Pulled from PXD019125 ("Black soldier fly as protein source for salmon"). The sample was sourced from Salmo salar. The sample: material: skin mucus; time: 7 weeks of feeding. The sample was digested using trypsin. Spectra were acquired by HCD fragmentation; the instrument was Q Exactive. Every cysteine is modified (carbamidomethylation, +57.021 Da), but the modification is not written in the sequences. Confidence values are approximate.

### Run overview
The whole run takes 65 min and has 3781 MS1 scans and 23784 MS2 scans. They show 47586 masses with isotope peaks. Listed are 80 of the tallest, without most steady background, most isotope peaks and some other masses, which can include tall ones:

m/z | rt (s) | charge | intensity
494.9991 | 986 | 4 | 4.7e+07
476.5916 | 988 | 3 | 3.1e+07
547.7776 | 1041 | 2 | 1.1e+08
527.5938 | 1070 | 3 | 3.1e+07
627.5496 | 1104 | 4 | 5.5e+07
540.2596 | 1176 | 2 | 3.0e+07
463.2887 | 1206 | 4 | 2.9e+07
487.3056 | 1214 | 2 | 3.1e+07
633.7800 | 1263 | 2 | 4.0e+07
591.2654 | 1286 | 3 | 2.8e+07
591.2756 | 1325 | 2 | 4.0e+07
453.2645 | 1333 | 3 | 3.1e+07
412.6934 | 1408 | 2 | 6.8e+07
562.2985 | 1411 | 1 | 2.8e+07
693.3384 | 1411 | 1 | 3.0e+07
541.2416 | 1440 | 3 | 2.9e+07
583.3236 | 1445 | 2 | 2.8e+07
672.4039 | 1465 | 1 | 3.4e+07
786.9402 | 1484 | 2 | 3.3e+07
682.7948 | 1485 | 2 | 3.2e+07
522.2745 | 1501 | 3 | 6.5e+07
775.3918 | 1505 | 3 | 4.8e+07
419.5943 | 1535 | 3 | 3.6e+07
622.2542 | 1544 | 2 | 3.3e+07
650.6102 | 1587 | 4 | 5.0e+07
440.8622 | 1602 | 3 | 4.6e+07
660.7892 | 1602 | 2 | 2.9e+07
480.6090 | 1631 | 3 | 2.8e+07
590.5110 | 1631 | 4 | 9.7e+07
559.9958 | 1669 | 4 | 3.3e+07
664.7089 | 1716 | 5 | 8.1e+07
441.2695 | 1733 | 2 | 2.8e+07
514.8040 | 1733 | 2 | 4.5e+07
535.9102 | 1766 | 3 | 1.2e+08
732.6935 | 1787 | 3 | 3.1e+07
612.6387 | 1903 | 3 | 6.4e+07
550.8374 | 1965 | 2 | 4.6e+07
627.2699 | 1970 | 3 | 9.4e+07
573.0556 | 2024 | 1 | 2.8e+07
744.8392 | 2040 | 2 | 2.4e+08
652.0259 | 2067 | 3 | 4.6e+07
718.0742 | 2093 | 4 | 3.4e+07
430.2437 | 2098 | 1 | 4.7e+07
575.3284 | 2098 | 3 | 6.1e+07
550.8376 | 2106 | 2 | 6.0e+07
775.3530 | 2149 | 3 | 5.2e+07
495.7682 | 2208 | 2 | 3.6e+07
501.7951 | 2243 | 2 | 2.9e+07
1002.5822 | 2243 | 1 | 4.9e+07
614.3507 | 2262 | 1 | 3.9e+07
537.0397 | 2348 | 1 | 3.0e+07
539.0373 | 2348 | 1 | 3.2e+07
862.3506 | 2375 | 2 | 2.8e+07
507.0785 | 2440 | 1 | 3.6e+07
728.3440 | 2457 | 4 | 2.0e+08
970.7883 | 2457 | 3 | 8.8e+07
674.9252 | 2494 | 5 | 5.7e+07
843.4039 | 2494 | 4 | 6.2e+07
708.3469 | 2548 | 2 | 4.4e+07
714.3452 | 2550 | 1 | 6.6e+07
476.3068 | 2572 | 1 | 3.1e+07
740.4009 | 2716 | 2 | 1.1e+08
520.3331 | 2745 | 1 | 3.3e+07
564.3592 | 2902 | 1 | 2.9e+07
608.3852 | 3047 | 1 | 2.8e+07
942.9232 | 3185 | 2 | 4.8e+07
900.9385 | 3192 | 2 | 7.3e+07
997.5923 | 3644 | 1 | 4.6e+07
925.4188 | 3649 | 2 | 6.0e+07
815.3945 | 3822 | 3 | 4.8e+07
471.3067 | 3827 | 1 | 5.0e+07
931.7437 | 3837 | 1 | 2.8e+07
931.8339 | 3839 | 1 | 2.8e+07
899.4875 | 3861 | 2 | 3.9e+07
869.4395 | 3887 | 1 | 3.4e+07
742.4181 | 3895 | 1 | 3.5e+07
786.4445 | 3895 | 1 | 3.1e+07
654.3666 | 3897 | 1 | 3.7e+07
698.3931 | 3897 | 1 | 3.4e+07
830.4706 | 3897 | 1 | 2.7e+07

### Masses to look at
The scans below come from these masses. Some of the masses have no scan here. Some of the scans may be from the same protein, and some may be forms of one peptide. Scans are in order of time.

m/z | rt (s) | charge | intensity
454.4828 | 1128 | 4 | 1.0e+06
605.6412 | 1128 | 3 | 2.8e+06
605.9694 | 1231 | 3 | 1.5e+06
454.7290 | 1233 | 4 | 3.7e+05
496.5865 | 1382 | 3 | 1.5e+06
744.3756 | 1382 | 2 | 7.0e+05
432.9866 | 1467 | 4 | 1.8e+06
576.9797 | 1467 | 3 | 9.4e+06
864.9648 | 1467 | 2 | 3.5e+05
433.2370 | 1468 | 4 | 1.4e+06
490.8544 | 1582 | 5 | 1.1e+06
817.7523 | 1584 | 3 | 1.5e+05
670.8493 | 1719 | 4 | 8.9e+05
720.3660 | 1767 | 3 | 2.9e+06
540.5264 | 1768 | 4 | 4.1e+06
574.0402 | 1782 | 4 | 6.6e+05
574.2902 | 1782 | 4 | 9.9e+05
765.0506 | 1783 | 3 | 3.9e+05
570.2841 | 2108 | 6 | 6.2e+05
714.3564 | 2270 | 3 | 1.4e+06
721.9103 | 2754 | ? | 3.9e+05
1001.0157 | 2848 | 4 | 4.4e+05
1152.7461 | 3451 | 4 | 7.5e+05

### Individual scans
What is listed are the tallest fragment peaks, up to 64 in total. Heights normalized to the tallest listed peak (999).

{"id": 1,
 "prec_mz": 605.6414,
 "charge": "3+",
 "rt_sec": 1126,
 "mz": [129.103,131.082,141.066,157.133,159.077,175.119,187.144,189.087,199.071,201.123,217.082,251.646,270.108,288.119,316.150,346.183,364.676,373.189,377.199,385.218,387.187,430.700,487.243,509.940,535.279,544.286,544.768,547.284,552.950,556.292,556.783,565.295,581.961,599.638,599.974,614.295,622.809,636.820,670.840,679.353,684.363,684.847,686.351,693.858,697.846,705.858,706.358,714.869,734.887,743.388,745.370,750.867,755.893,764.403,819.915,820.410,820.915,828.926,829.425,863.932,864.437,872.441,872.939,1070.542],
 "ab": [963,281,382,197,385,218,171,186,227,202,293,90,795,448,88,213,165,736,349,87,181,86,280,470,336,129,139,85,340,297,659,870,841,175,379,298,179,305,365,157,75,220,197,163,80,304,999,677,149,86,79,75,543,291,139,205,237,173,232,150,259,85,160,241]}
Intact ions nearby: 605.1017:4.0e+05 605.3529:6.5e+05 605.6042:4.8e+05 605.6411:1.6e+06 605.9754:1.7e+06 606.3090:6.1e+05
Match: ASEVAIDIRDNERNGR, 99%
Protein: Gelsolin (LOC106584171, A0A1S3PAL0)
Peak identities: 131.082: a2, 141.066: b2-H2O, 159.077: b2, 175.119: y1, 189.087: SE-CO internal, 199.071: SE-H2O internal, 217.082: SE internal, 251.646: y4++, 270.108: b3-H2O, 288.119: b3, 316.150: SEV internal, 346.183: y3, 364.676: y6-NH3++, 373.189: y6++, 385.218: DIR internal, 387.187: b4, 430.700: y7++, 509.940: y13+++, 552.950: y14+++, 556.292: y9-H2O++, 556.783: y9-NH3++, 565.295: y9++, 581.961: y15+++, 599.638: p-H2O+++, 614.295: y5-NH3, 622.809: y10++, 670.840: y11-NH3++, 679.353: y11++, 705.858: y12-H2O++, 706.358: y12-NH3++, 714.869: y12++, 745.370: y6, 755.893: y13-NH3++, 764.403: y13++, 819.915: y14-H2O++, 820.410: y14-NH3++, 820.915: y14-NH3++ isotope, 828.926: y14++, 829.425: y14++ isotope, 863.932: y15-NH3++, 864.437: y15-NH3++ isotope, 872.441: y15++, 872.939: y15++ isotope, 1070.542: b10

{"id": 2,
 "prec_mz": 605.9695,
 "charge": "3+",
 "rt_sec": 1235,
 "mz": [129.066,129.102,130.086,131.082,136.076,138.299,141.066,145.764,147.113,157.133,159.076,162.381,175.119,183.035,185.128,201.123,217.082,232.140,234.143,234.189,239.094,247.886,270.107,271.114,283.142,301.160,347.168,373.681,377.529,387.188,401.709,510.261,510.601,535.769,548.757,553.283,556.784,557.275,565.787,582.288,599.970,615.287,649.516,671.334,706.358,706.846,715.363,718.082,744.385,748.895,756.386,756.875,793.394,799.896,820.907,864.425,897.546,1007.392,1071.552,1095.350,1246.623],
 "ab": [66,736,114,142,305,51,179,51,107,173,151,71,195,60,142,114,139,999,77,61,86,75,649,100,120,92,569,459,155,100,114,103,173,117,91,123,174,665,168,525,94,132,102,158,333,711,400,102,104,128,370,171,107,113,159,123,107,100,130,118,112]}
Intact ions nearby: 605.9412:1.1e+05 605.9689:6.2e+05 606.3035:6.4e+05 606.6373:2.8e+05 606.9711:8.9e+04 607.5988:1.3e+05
Compared with scan 1, this peptide measures about 0.98 Da heavier. Recurring here: that scan's b2, b4 and y1. Moved by the same mass, divided by the ion's charge: scan 1's y3 to 347.168, y6++ to 373.681, y9++ to 565.787, y12++ to 715.363, y14+++ to 553.283.
Match: ASEVAIDIRDNERN[Deamidated]GR, 90%
Protein: Gelsolin (LOC106584171, A0A1S3PAL0)
Peak identities: 131.082: a2, 141.066: b2-H2O, 157.133: AI-CO internal, 159.076: b2, 175.119: y1, 185.128: AI internal, 217.082: SE internal, 232.140: y2, 270.107: b3-H2O, 347.168: y3, 373.681: y6++, 387.188: b4, 553.283: y14+++, 556.784: y9-H2O++, 557.275: y9-NH3++, 565.787: y9++, 582.288: y15+++, 599.970: p-H2O+++, 615.287: y5-NH3, 671.334: y11-NH3++, 706.358: y12-H2O++, 706.846: y12-NH3++, 715.363: y12++, 756.386: y13-NH3++, 820.907: y14-NH3++, 864.425: y15-NH3++

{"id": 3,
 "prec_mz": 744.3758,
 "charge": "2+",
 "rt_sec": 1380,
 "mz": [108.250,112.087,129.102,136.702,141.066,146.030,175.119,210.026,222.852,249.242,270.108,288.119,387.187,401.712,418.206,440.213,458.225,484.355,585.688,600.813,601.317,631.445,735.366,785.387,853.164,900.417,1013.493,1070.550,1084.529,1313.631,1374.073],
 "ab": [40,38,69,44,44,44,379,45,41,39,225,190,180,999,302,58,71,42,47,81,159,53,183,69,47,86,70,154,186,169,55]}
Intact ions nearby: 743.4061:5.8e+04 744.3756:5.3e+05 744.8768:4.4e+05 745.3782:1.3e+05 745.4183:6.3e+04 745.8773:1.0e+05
Against scan 1, this peptide measures about 327.17 Da lighter. Recurring here: that scan's b3, b4, b10 and y1. Shifted by that mass, divided by the ion's charge: scan 1's y6 to 418.206 (y3 here), y9++ to 401.712 (y6++ here), y13++ to 600.813 (y10++ here).
Match: ASEVAIDIRDNER, 99%
Protein: Gelsolin (LOC106584171, A0A1S3PAL0)
Peak identities: 112.087: immonium R-NH3, 141.066: b2-H2O, 175.119: y1, 270.108: b3-H2O, 288.119: b3, 387.187: b4, 401.712: y6++, 418.206: y3, 440.213: b5-H2O, 458.225: b5, 600.813: y10++, 735.366: p-H2O++, 785.387: y6-NH3, 900.417: y7-NH3, 1013.493: y8-NH3, 1070.550: b10, 1084.529: y9-NH3, 1313.631: b12

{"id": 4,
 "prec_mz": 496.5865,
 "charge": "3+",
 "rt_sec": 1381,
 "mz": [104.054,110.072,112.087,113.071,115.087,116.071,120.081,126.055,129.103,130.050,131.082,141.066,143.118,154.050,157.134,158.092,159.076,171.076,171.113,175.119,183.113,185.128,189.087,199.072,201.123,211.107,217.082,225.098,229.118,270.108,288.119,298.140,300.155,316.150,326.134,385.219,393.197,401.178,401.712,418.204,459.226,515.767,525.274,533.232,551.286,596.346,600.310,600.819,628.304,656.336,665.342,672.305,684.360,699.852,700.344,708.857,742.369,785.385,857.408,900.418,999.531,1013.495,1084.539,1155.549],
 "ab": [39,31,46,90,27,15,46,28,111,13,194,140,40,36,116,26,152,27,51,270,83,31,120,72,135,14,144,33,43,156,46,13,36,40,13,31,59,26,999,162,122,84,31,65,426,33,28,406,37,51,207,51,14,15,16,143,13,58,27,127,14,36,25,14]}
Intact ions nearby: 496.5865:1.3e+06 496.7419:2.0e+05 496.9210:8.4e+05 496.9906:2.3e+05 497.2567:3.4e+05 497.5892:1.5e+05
Same neutral mass as scan 3, in a different charge state and at about the same time. Recurring here: that scan's b3, y1, y3, y6++ and y10++.
Match: ASEVAIDIRDNER, 99%
Protein: Gelsolin (LOC106584171, A0A1S3PAL0)
Peak identities: 112.087: immonium R-NH3, 131.082: a2, 141.066: b2-H2O, 143.118: VA-CO internal, 157.134: AI-CO internal, 158.092: y1-NH3, 159.076: b2, 171.113: VA internal, 175.119: y1, 185.128: AI internal, 189.087: SE-CO internal, 199.072: SE-H2O internal, 201.123: EV-CO internal, 211.107: EV-H2O internal, 217.082: SE internal, 229.118: EV internal, 270.108: b3-H2O, 288.119: b3, 298.140: SEV-H2O internal, 300.155: EVA internal, 316.150: SEV internal, 385.219: DIR internal, 393.197: y6-NH3++, 401.178: y3-NH3, 401.712: y6++, 418.204: y3, 459.226: y7++, 515.767: y8++, 533.232: y4, 551.286: y9++, 600.819: y10++, 656.336: y11-H2O++, 665.342: y11++, 672.305: y5-NH3, 699.852: y12-H2O++, 700.344: y12-NH3++, 708.857: y12++, 785.385: y6-NH3, 900.418: y7-NH3, 1013.495: y8-NH3, 1084.539: y9-NH3

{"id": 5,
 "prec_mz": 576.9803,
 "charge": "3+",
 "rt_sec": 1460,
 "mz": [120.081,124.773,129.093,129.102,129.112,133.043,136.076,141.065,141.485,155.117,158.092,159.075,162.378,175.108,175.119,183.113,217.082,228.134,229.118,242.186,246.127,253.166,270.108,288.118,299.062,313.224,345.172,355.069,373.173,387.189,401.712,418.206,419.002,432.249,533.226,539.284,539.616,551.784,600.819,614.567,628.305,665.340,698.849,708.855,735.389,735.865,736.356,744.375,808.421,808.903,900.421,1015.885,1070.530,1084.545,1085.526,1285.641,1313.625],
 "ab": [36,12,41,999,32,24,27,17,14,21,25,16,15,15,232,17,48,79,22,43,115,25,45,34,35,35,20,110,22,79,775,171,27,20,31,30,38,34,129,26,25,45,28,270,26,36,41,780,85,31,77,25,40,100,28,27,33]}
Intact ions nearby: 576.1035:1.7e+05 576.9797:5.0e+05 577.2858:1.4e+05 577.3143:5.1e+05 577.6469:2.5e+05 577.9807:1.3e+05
Against scan 4, this peptide measures about 241.18 Da heavier. The peaks in common include that scan's y1, y3, y4, y6++, y10++, y11++ and y12++.
Match: LKASEVAIDIRDNER, 99%
Protein: Gelsolin (LOC106584171, A0A1S3PAL0)
Peak identities: 129.112: immonium R, 141.065: AS-H2O internal, 158.092: y1-NH3, 159.075: AS internal, 175.119: y1, 217.082: SE internal, 229.118: EV internal, 242.186: b2, 270.108: ASE-H2O internal, 288.118: ASE internal, 313.224: b3, 345.172: y5++, 387.189: ASEV internal, 401.712: y6++, 418.206: y3, 533.226: y4, 539.284: y14+++, 539.616: y14+++ isotope, 600.819: y10++, 665.340: y11++, 708.855: y12++, 735.865: y13-NH3++, 744.375: y13++, 808.421: y14++, 900.421: y7-NH3, 1084.545: y9-NH3

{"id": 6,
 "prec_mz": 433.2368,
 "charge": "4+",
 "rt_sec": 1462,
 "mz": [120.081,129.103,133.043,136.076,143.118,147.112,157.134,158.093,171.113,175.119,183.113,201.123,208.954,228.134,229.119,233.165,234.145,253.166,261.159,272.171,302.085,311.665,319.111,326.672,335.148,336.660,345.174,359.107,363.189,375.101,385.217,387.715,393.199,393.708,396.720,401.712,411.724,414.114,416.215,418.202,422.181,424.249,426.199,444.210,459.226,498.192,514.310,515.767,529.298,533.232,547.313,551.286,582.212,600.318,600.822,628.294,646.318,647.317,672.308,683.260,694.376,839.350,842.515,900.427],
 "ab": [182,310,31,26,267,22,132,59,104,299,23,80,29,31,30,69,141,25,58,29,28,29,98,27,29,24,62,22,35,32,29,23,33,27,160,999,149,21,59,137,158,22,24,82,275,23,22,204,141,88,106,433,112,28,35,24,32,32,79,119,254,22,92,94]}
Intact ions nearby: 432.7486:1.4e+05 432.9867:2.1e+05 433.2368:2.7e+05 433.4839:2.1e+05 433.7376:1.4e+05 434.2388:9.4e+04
Match: LKASEVAIDIRDNER via the M+1 peak, 99%
Protein: Gelsolin (LOC106584171, A0A1S3PAL0)
Peak identities: 143.118: VA-CO internal, 158.093: y1-NH3, 171.113: VA internal, 175.119: y1, 201.123: EV-CO internal, 229.119: EV internal, 336.660: y5-NH3++, 345.174: y5++, 385.217: DIR internal, 393.199: y6-NH3++, 401.712: y6++, 416.215: KASE internal, 418.202: y3, 459.226: y7++, 515.767: y8++, 529.298: b5, 533.232: y4, 551.286: y9++, 600.822: y10++, 672.308: y5-NH3

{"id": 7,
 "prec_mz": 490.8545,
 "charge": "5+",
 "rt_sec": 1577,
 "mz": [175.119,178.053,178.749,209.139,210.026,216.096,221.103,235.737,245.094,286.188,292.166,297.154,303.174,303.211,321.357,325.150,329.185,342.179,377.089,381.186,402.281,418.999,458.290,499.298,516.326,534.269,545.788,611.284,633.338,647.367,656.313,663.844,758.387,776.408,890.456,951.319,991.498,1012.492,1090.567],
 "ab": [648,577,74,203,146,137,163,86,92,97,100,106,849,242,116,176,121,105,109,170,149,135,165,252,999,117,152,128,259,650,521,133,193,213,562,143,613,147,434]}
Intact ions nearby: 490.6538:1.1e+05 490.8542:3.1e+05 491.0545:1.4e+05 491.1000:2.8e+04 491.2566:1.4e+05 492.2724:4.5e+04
Match: YKQGGVASGFQHVVTNEMNVKR via the M+1 peak, 99%
Protein: Gelsolin (LOC106584171, A0A1S3PAL0)
Peak identities: 175.119: y1, 216.096: TN internal, 286.188: y2-NH3, 292.166: b2, 303.211: y2, 342.179: QGGV internal, 402.281: y3, 499.298: y4-NH3, 516.326: y4, 534.269: b5, 545.788: y9++, 633.338: b6, 647.367: y5, 663.844: y11++, 758.387: y6-H2O, 776.408: y6, 890.456: y7, 991.498: y8, 1090.567: y9

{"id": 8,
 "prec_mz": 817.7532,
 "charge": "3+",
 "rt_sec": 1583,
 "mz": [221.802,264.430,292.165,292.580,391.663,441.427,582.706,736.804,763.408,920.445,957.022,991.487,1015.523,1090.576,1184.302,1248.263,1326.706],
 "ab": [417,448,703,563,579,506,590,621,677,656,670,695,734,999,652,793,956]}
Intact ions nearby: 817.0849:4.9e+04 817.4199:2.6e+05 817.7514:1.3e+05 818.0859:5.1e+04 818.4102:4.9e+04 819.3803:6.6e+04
Match: YKQGGVASGFQHVVTNEMNVKR via the M+2 peak, 60% / none of these, 40%
Protein: Gelsolin (LOC106584171, A0A1S3PAL0), if the peptide is right
Peak identities: 292.165: b2, 1015.523: y19++, 1090.576: y9, 1326.706: y11

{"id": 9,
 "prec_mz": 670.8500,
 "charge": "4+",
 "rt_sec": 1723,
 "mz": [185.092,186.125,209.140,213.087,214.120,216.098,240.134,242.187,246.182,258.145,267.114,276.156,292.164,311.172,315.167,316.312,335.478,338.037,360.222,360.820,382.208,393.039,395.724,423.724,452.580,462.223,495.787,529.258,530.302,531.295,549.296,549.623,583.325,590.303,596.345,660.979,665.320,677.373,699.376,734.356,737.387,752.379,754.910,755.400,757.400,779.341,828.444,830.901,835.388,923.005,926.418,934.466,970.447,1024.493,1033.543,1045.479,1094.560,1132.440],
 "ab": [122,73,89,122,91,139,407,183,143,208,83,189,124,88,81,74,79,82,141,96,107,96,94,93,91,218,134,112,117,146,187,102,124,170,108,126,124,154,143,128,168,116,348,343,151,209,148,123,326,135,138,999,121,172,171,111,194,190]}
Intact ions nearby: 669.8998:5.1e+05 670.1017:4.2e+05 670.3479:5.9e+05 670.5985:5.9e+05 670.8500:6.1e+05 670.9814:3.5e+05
Match: SGIKYKQGGVASGFQHVVTNEMNVK via the M+2 peak, 90%
Protein: Gelsolin (LOC106584171, A0A1S3PAL0)
Peak identities: 214.120: GGV internal, 216.098: ASG internal, 240.134: b3-H2O, 246.182: y2, 258.145: b3, 315.167: VTN internal, 360.222: y3, 531.295: b5-H2O, 549.296: b5, 734.356: y6, 754.910: b15++, 830.901: y15++, 835.388: y7, 934.466: y8, 1033.543: y9, 1094.560: b21++

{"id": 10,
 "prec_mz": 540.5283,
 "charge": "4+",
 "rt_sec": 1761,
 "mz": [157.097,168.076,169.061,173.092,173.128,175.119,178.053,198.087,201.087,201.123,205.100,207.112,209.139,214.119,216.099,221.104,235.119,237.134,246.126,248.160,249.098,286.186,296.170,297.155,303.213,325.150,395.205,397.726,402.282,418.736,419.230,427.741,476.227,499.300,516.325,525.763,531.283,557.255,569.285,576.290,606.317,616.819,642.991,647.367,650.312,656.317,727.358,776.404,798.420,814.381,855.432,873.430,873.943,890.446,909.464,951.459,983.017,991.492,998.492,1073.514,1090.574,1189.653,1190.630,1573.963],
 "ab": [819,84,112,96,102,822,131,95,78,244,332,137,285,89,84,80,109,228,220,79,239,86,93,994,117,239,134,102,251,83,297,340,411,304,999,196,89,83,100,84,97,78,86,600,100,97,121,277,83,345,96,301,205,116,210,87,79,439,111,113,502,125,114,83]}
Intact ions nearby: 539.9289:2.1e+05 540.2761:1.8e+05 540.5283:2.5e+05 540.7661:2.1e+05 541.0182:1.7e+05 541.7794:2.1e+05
Match: QGGVASGFQHVVTNEMNVKR via the M+1 peak, 99%
Protein: Gelsolin (LOC106584171, A0A1S3PAL0)
Peak identities: 157.097: GV internal, 168.076: b2-H2O, 169.061: b2-NH3, 173.128: VT-CO internal, 175.119: y1, 198.087: TN-H2O internal, 201.123: VT internal, 209.139: HV-CO internal, 214.119: NV internal, 216.099: TN internal, 237.134: HV internal, 286.186: y2-NH3, 303.213: y2, 325.150: b4-NH3, 395.205: b5-H2O, 402.282: y3, 476.227: b10-H2O++, 499.300: y4-NH3, 516.325: y4, 525.763: b11-H2O++, 606.317: y16+++, 647.367: y5, 776.404: y6, 814.381: b9-H2O, 873.430: y15++, 890.446: y7, 951.459: b10-H2O, 991.492: y8, 1090.574: y9, 1189.653: y10

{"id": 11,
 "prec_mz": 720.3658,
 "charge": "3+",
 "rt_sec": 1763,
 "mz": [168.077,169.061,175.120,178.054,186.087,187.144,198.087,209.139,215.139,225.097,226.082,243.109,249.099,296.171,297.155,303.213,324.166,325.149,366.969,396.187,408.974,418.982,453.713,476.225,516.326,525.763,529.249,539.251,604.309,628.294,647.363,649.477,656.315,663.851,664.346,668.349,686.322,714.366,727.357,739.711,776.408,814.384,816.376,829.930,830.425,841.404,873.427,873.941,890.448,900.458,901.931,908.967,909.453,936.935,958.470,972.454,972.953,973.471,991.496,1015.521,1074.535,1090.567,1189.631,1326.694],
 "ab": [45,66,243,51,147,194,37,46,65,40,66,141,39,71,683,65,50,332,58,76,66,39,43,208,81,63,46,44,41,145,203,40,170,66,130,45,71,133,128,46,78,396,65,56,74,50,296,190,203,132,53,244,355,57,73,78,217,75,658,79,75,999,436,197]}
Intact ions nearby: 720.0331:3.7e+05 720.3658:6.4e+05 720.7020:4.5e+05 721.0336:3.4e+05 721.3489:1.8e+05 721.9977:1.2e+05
Match: QGGVASGFQHVVTNEMNVKR via the M+1 peak, 99%
Protein: Gelsolin (LOC106584171, A0A1S3PAL0)
Peak identities: 168.077: b2-H2O, 169.061: b2-NH3, 175.120: y1, 186.087: b2, 225.097: b3-H2O, 226.082: b3-NH3, 243.109: b3, 303.213: y2, 324.166: b4-H2O, 325.149: b4-NH3, 396.187: b5-NH3, 476.225: b10-H2O++, 516.326: y4, 525.763: b11-H2O++, 539.251: b7-H2O, 647.363: y5, 663.851: y11++, 686.322: b8-H2O, 714.366: p-NH3+++, 776.408: y6, 814.384: b9-H2O, 829.930: y14++, 830.425: y14++ isotope, 873.427: y15++, 890.448: y7, 900.458: y16-NH3++, 908.967: y16++, 973.471: y8-H2O, 991.496: y8, 1015.521: y19++, 1090.567: y9, 1189.631: y10, 1326.694: y11

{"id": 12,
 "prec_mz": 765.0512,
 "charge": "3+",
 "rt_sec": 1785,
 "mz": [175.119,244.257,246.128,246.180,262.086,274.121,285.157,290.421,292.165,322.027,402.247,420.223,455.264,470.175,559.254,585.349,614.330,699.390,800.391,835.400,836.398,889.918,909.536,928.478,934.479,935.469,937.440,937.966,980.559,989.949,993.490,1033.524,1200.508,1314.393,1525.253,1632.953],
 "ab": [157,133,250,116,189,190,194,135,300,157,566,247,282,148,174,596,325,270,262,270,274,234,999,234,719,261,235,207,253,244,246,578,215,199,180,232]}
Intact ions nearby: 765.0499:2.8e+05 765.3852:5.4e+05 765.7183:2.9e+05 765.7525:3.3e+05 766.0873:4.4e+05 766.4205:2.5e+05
Match: YKQGGVASGFQHVVTNEMNVK, 90%
Protein: Gelsolin (LOC106584171, A0A1S3PAL0)
Peak identities: 246.180: y2, 285.157: GGVA internal, 292.165: b2, 420.223: b3, 835.400: y7, 836.398: y7 isotope, 928.478: y18-H2O++, 934.479: y8, 1033.524: y9

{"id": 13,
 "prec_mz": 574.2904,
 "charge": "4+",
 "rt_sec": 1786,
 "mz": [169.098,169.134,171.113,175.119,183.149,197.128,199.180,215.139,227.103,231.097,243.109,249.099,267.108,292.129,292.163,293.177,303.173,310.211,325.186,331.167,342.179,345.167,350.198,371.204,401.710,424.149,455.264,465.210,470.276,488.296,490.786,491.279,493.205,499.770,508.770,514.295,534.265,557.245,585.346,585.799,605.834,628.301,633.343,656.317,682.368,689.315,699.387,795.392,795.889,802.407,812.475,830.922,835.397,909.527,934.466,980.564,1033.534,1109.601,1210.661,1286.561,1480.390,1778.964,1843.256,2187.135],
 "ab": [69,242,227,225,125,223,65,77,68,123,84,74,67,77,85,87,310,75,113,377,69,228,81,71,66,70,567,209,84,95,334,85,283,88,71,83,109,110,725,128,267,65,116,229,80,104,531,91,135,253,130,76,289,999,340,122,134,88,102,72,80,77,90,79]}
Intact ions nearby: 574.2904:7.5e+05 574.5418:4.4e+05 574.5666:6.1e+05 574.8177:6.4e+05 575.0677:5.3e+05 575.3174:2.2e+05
Match: YKQGGVASGFQHVVTNEMNVK via the M+1 peak, 90%
Protein: Gelsolin (LOC106584171, A0A1S3PAL0)
Peak identities: 292.163: b2, 534.265: b5, 585.799: y10++, 633.343: b6, 795.392: y14++, 795.889: y14++ isotope, 830.922: y15++, 835.397: y7, 934.466: y8, 1033.534: y9

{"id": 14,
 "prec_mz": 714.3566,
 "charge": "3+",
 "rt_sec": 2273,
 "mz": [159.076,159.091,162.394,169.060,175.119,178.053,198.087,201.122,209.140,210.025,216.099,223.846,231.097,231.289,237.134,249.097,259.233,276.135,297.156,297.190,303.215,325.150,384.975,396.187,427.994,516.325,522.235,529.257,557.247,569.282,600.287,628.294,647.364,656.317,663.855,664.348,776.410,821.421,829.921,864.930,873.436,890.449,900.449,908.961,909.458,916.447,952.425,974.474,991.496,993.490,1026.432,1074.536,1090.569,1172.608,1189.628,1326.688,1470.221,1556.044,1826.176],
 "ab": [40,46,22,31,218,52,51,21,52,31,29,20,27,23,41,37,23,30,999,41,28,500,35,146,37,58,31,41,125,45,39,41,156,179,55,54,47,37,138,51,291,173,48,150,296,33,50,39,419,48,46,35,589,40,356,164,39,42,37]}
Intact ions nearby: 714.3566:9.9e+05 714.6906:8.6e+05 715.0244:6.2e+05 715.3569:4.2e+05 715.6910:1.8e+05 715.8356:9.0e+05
Match: [Gln->pyro-Glu]-QGGVASGFQHVVTNEMNVKR, 99%
Protein: Gelsolin (LOC106584171, A0A1S3PAL0)
Peak identities: 159.076: AS internal, 169.060: b2, 175.119: y1, 198.087: a3, 201.122: VT internal, 209.140: HV-CO internal, 216.099: TN internal, 237.134: HV internal, 276.135: FQ internal, 297.156: a4, 303.215: y2, 325.150: b4, 396.187: b5, 516.325: y4, 522.235: b7-H2O, 647.364: y5, 663.855: y11++, 776.410: y6, 821.421: y14-NH3++, 829.921: y14++, 864.930: y15-NH3++, 873.436: y15++, 890.449: y7, 900.449: y16-NH3++, 908.961: y16++, 909.458: y16++ isotope, 952.425: b10, 974.474: y8-NH3, 991.496: y8, 1090.569: y9, 1172.608: y10-NH3, 1189.628: y10, 1326.688: y11

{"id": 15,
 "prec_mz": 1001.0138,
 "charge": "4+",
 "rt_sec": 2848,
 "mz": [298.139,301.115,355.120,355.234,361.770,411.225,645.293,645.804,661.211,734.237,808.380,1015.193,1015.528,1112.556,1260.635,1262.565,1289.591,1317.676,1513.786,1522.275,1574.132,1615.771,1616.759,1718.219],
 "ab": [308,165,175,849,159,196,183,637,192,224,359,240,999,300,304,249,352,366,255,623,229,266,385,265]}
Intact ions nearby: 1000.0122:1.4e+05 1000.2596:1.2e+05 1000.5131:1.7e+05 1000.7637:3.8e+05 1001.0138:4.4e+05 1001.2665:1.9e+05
Match: LQIVEEGGEPEAIINALGPKPNIPAGTPDDETVERSNK via the M+3 peak, 55% / none of these, 45%
Protein: Gelsolin (LOC106584171, A0A1S3PAL0), if the peptide is right
Peak identities: 298.139: PEA internal, 355.234: b3, 411.225: PEAI internal, 645.293: y11++, 808.380: y15++, 1015.193: y29+++, 1015.528: y29+++ isotope, 1260.635: y24++, 1289.591: y11, 1513.786: y29-NH3++, 1522.275: y29++, 1615.771: y15

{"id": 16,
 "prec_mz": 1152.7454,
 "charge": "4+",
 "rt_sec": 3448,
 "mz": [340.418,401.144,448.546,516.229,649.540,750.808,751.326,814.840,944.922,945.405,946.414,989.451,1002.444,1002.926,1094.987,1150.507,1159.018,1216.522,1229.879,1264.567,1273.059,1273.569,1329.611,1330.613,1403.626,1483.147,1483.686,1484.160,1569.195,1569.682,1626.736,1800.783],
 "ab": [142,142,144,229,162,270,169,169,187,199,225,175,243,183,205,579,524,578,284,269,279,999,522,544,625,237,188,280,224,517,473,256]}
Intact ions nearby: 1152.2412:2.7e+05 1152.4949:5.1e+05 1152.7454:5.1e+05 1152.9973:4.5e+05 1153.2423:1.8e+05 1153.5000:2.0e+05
Match: ATEVDMSWSSFNNGDCFIIDQGKDIFQWCGSECNRFER via the M+2 peak, 45% / ATEVDMSWSSFNN[Deamidated]GDCFIIDQGKDIFQWCGSECNRFER via the M+1 peak, 35% / ATEVDMSWSSFN[Deamidated]NGDCFIIDQGKDIFQWCGSECNRFER via the M+1 peak, 5%
Protein: Gelsolin (LOC106584171, A0A1S3PAL0)
Peak identities (best match): 401.144: NNGD internal, 516.229: b5, 750.808: y11++, 814.840: y12++, 944.922: y14++, 1002.444: y15++, 1094.987: y17++, 1150.507: y18-NH3++, 1159.018: y18++, 1216.522: y19++, 1264.567: y20-NH3++, 1273.059: y20++, 1273.569: y20++ isotope, 1329.611: y21++, 1483.147: y23++, 1569.195: y25++

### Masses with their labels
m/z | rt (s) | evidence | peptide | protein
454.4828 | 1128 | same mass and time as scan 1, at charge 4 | ASEVAIDIRDNERNGR | Gelsolin (A0A1S3PAL0)
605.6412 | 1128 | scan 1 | ASEVAIDIRDNERNGR | Gelsolin (A0A1S3PAL0)
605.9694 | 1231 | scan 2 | ASEVAIDIRDNERN[Deamidated]GR | Gelsolin (A0A1S3PAL0)
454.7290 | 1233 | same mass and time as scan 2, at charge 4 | ASEVAIDIRDNERN[Deamidated]GR | Gelsolin (A0A1S3PAL0)
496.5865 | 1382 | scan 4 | ASEVAIDIRDNER | Gelsolin (A0A1S3PAL0)
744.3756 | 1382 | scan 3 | ASEVAIDIRDNER | Gelsolin (A0A1S3PAL0)
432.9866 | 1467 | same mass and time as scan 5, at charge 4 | LKASEVAIDIRDNER | Gelsolin (A0A1S3PAL0)
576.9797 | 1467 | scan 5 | LKASEVAIDIRDNER | Gelsolin (A0A1S3PAL0)
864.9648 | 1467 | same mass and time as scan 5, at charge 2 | LKASEVAIDIRDNER | Gelsolin (A0A1S3PAL0)
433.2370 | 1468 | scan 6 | LKASEVAIDIRDNER via the M+1 peak | Gelsolin (A0A1S3PAL0)
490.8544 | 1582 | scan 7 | YKQGGVASGFQHVVTNEMNVKR via the M+1 peak | Gelsolin (A0A1S3PAL0)
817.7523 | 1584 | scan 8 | YKQGGVASGFQHVVTNEMNVKR via the M+2 peak (uncertain) | Gelsolin (A0A1S3PAL0), if the peptide is right
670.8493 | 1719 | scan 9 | SGIKYKQGGVASGFQHVVTNEMNVK via the M+2 peak | Gelsolin (A0A1S3PAL0)
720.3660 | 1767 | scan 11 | QGGVASGFQHVVTNEMNVKR via the M+1 peak | Gelsolin (A0A1S3PAL0)
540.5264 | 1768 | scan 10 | QGGVASGFQHVVTNEMNVKR via the M+1 peak | Gelsolin (A0A1S3PAL0)
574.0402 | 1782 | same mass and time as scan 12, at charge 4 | YKQGGVASGFQHVVTNEMNVK | Gelsolin (A0A1S3PAL0)
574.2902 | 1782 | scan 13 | YKQGGVASGFQHVVTNEMNVK via the M+1 peak | Gelsolin (A0A1S3PAL0)
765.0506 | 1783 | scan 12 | YKQGGVASGFQHVVTNEMNVK | Gelsolin (A0A1S3PAL0)
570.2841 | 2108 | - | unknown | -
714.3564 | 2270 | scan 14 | [Gln->pyro-Glu]-QGGVASGFQHVVTNEMNVKR | Gelsolin (A0A1S3PAL0)
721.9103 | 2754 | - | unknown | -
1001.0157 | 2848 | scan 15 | LQIVEEGGEPEAIINALGPKPNIPAGTPDDETVERSNK via the M+3 peak (uncertain) | Gelsolin (A0A1S3PAL0), if the peptide is right
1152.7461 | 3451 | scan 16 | ATEVDMSWSSFNNGDCFIIDQGKDIFQWCGSECNRFER via the M+2 peak (uncertain) | Gelsolin (A0A1S3PAL0)

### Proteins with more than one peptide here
- Scans 1, 2, 3, 4, 5, 6, 7, 9, 10, 11, 12, 13, 14 and 16: 8 peptides of Gelsolin (LOC106584171, A0A1S3PAL0). These scans cover residues 107-132 and 144-199 of its 720 residues. Scans 8 and 15 may belong here too.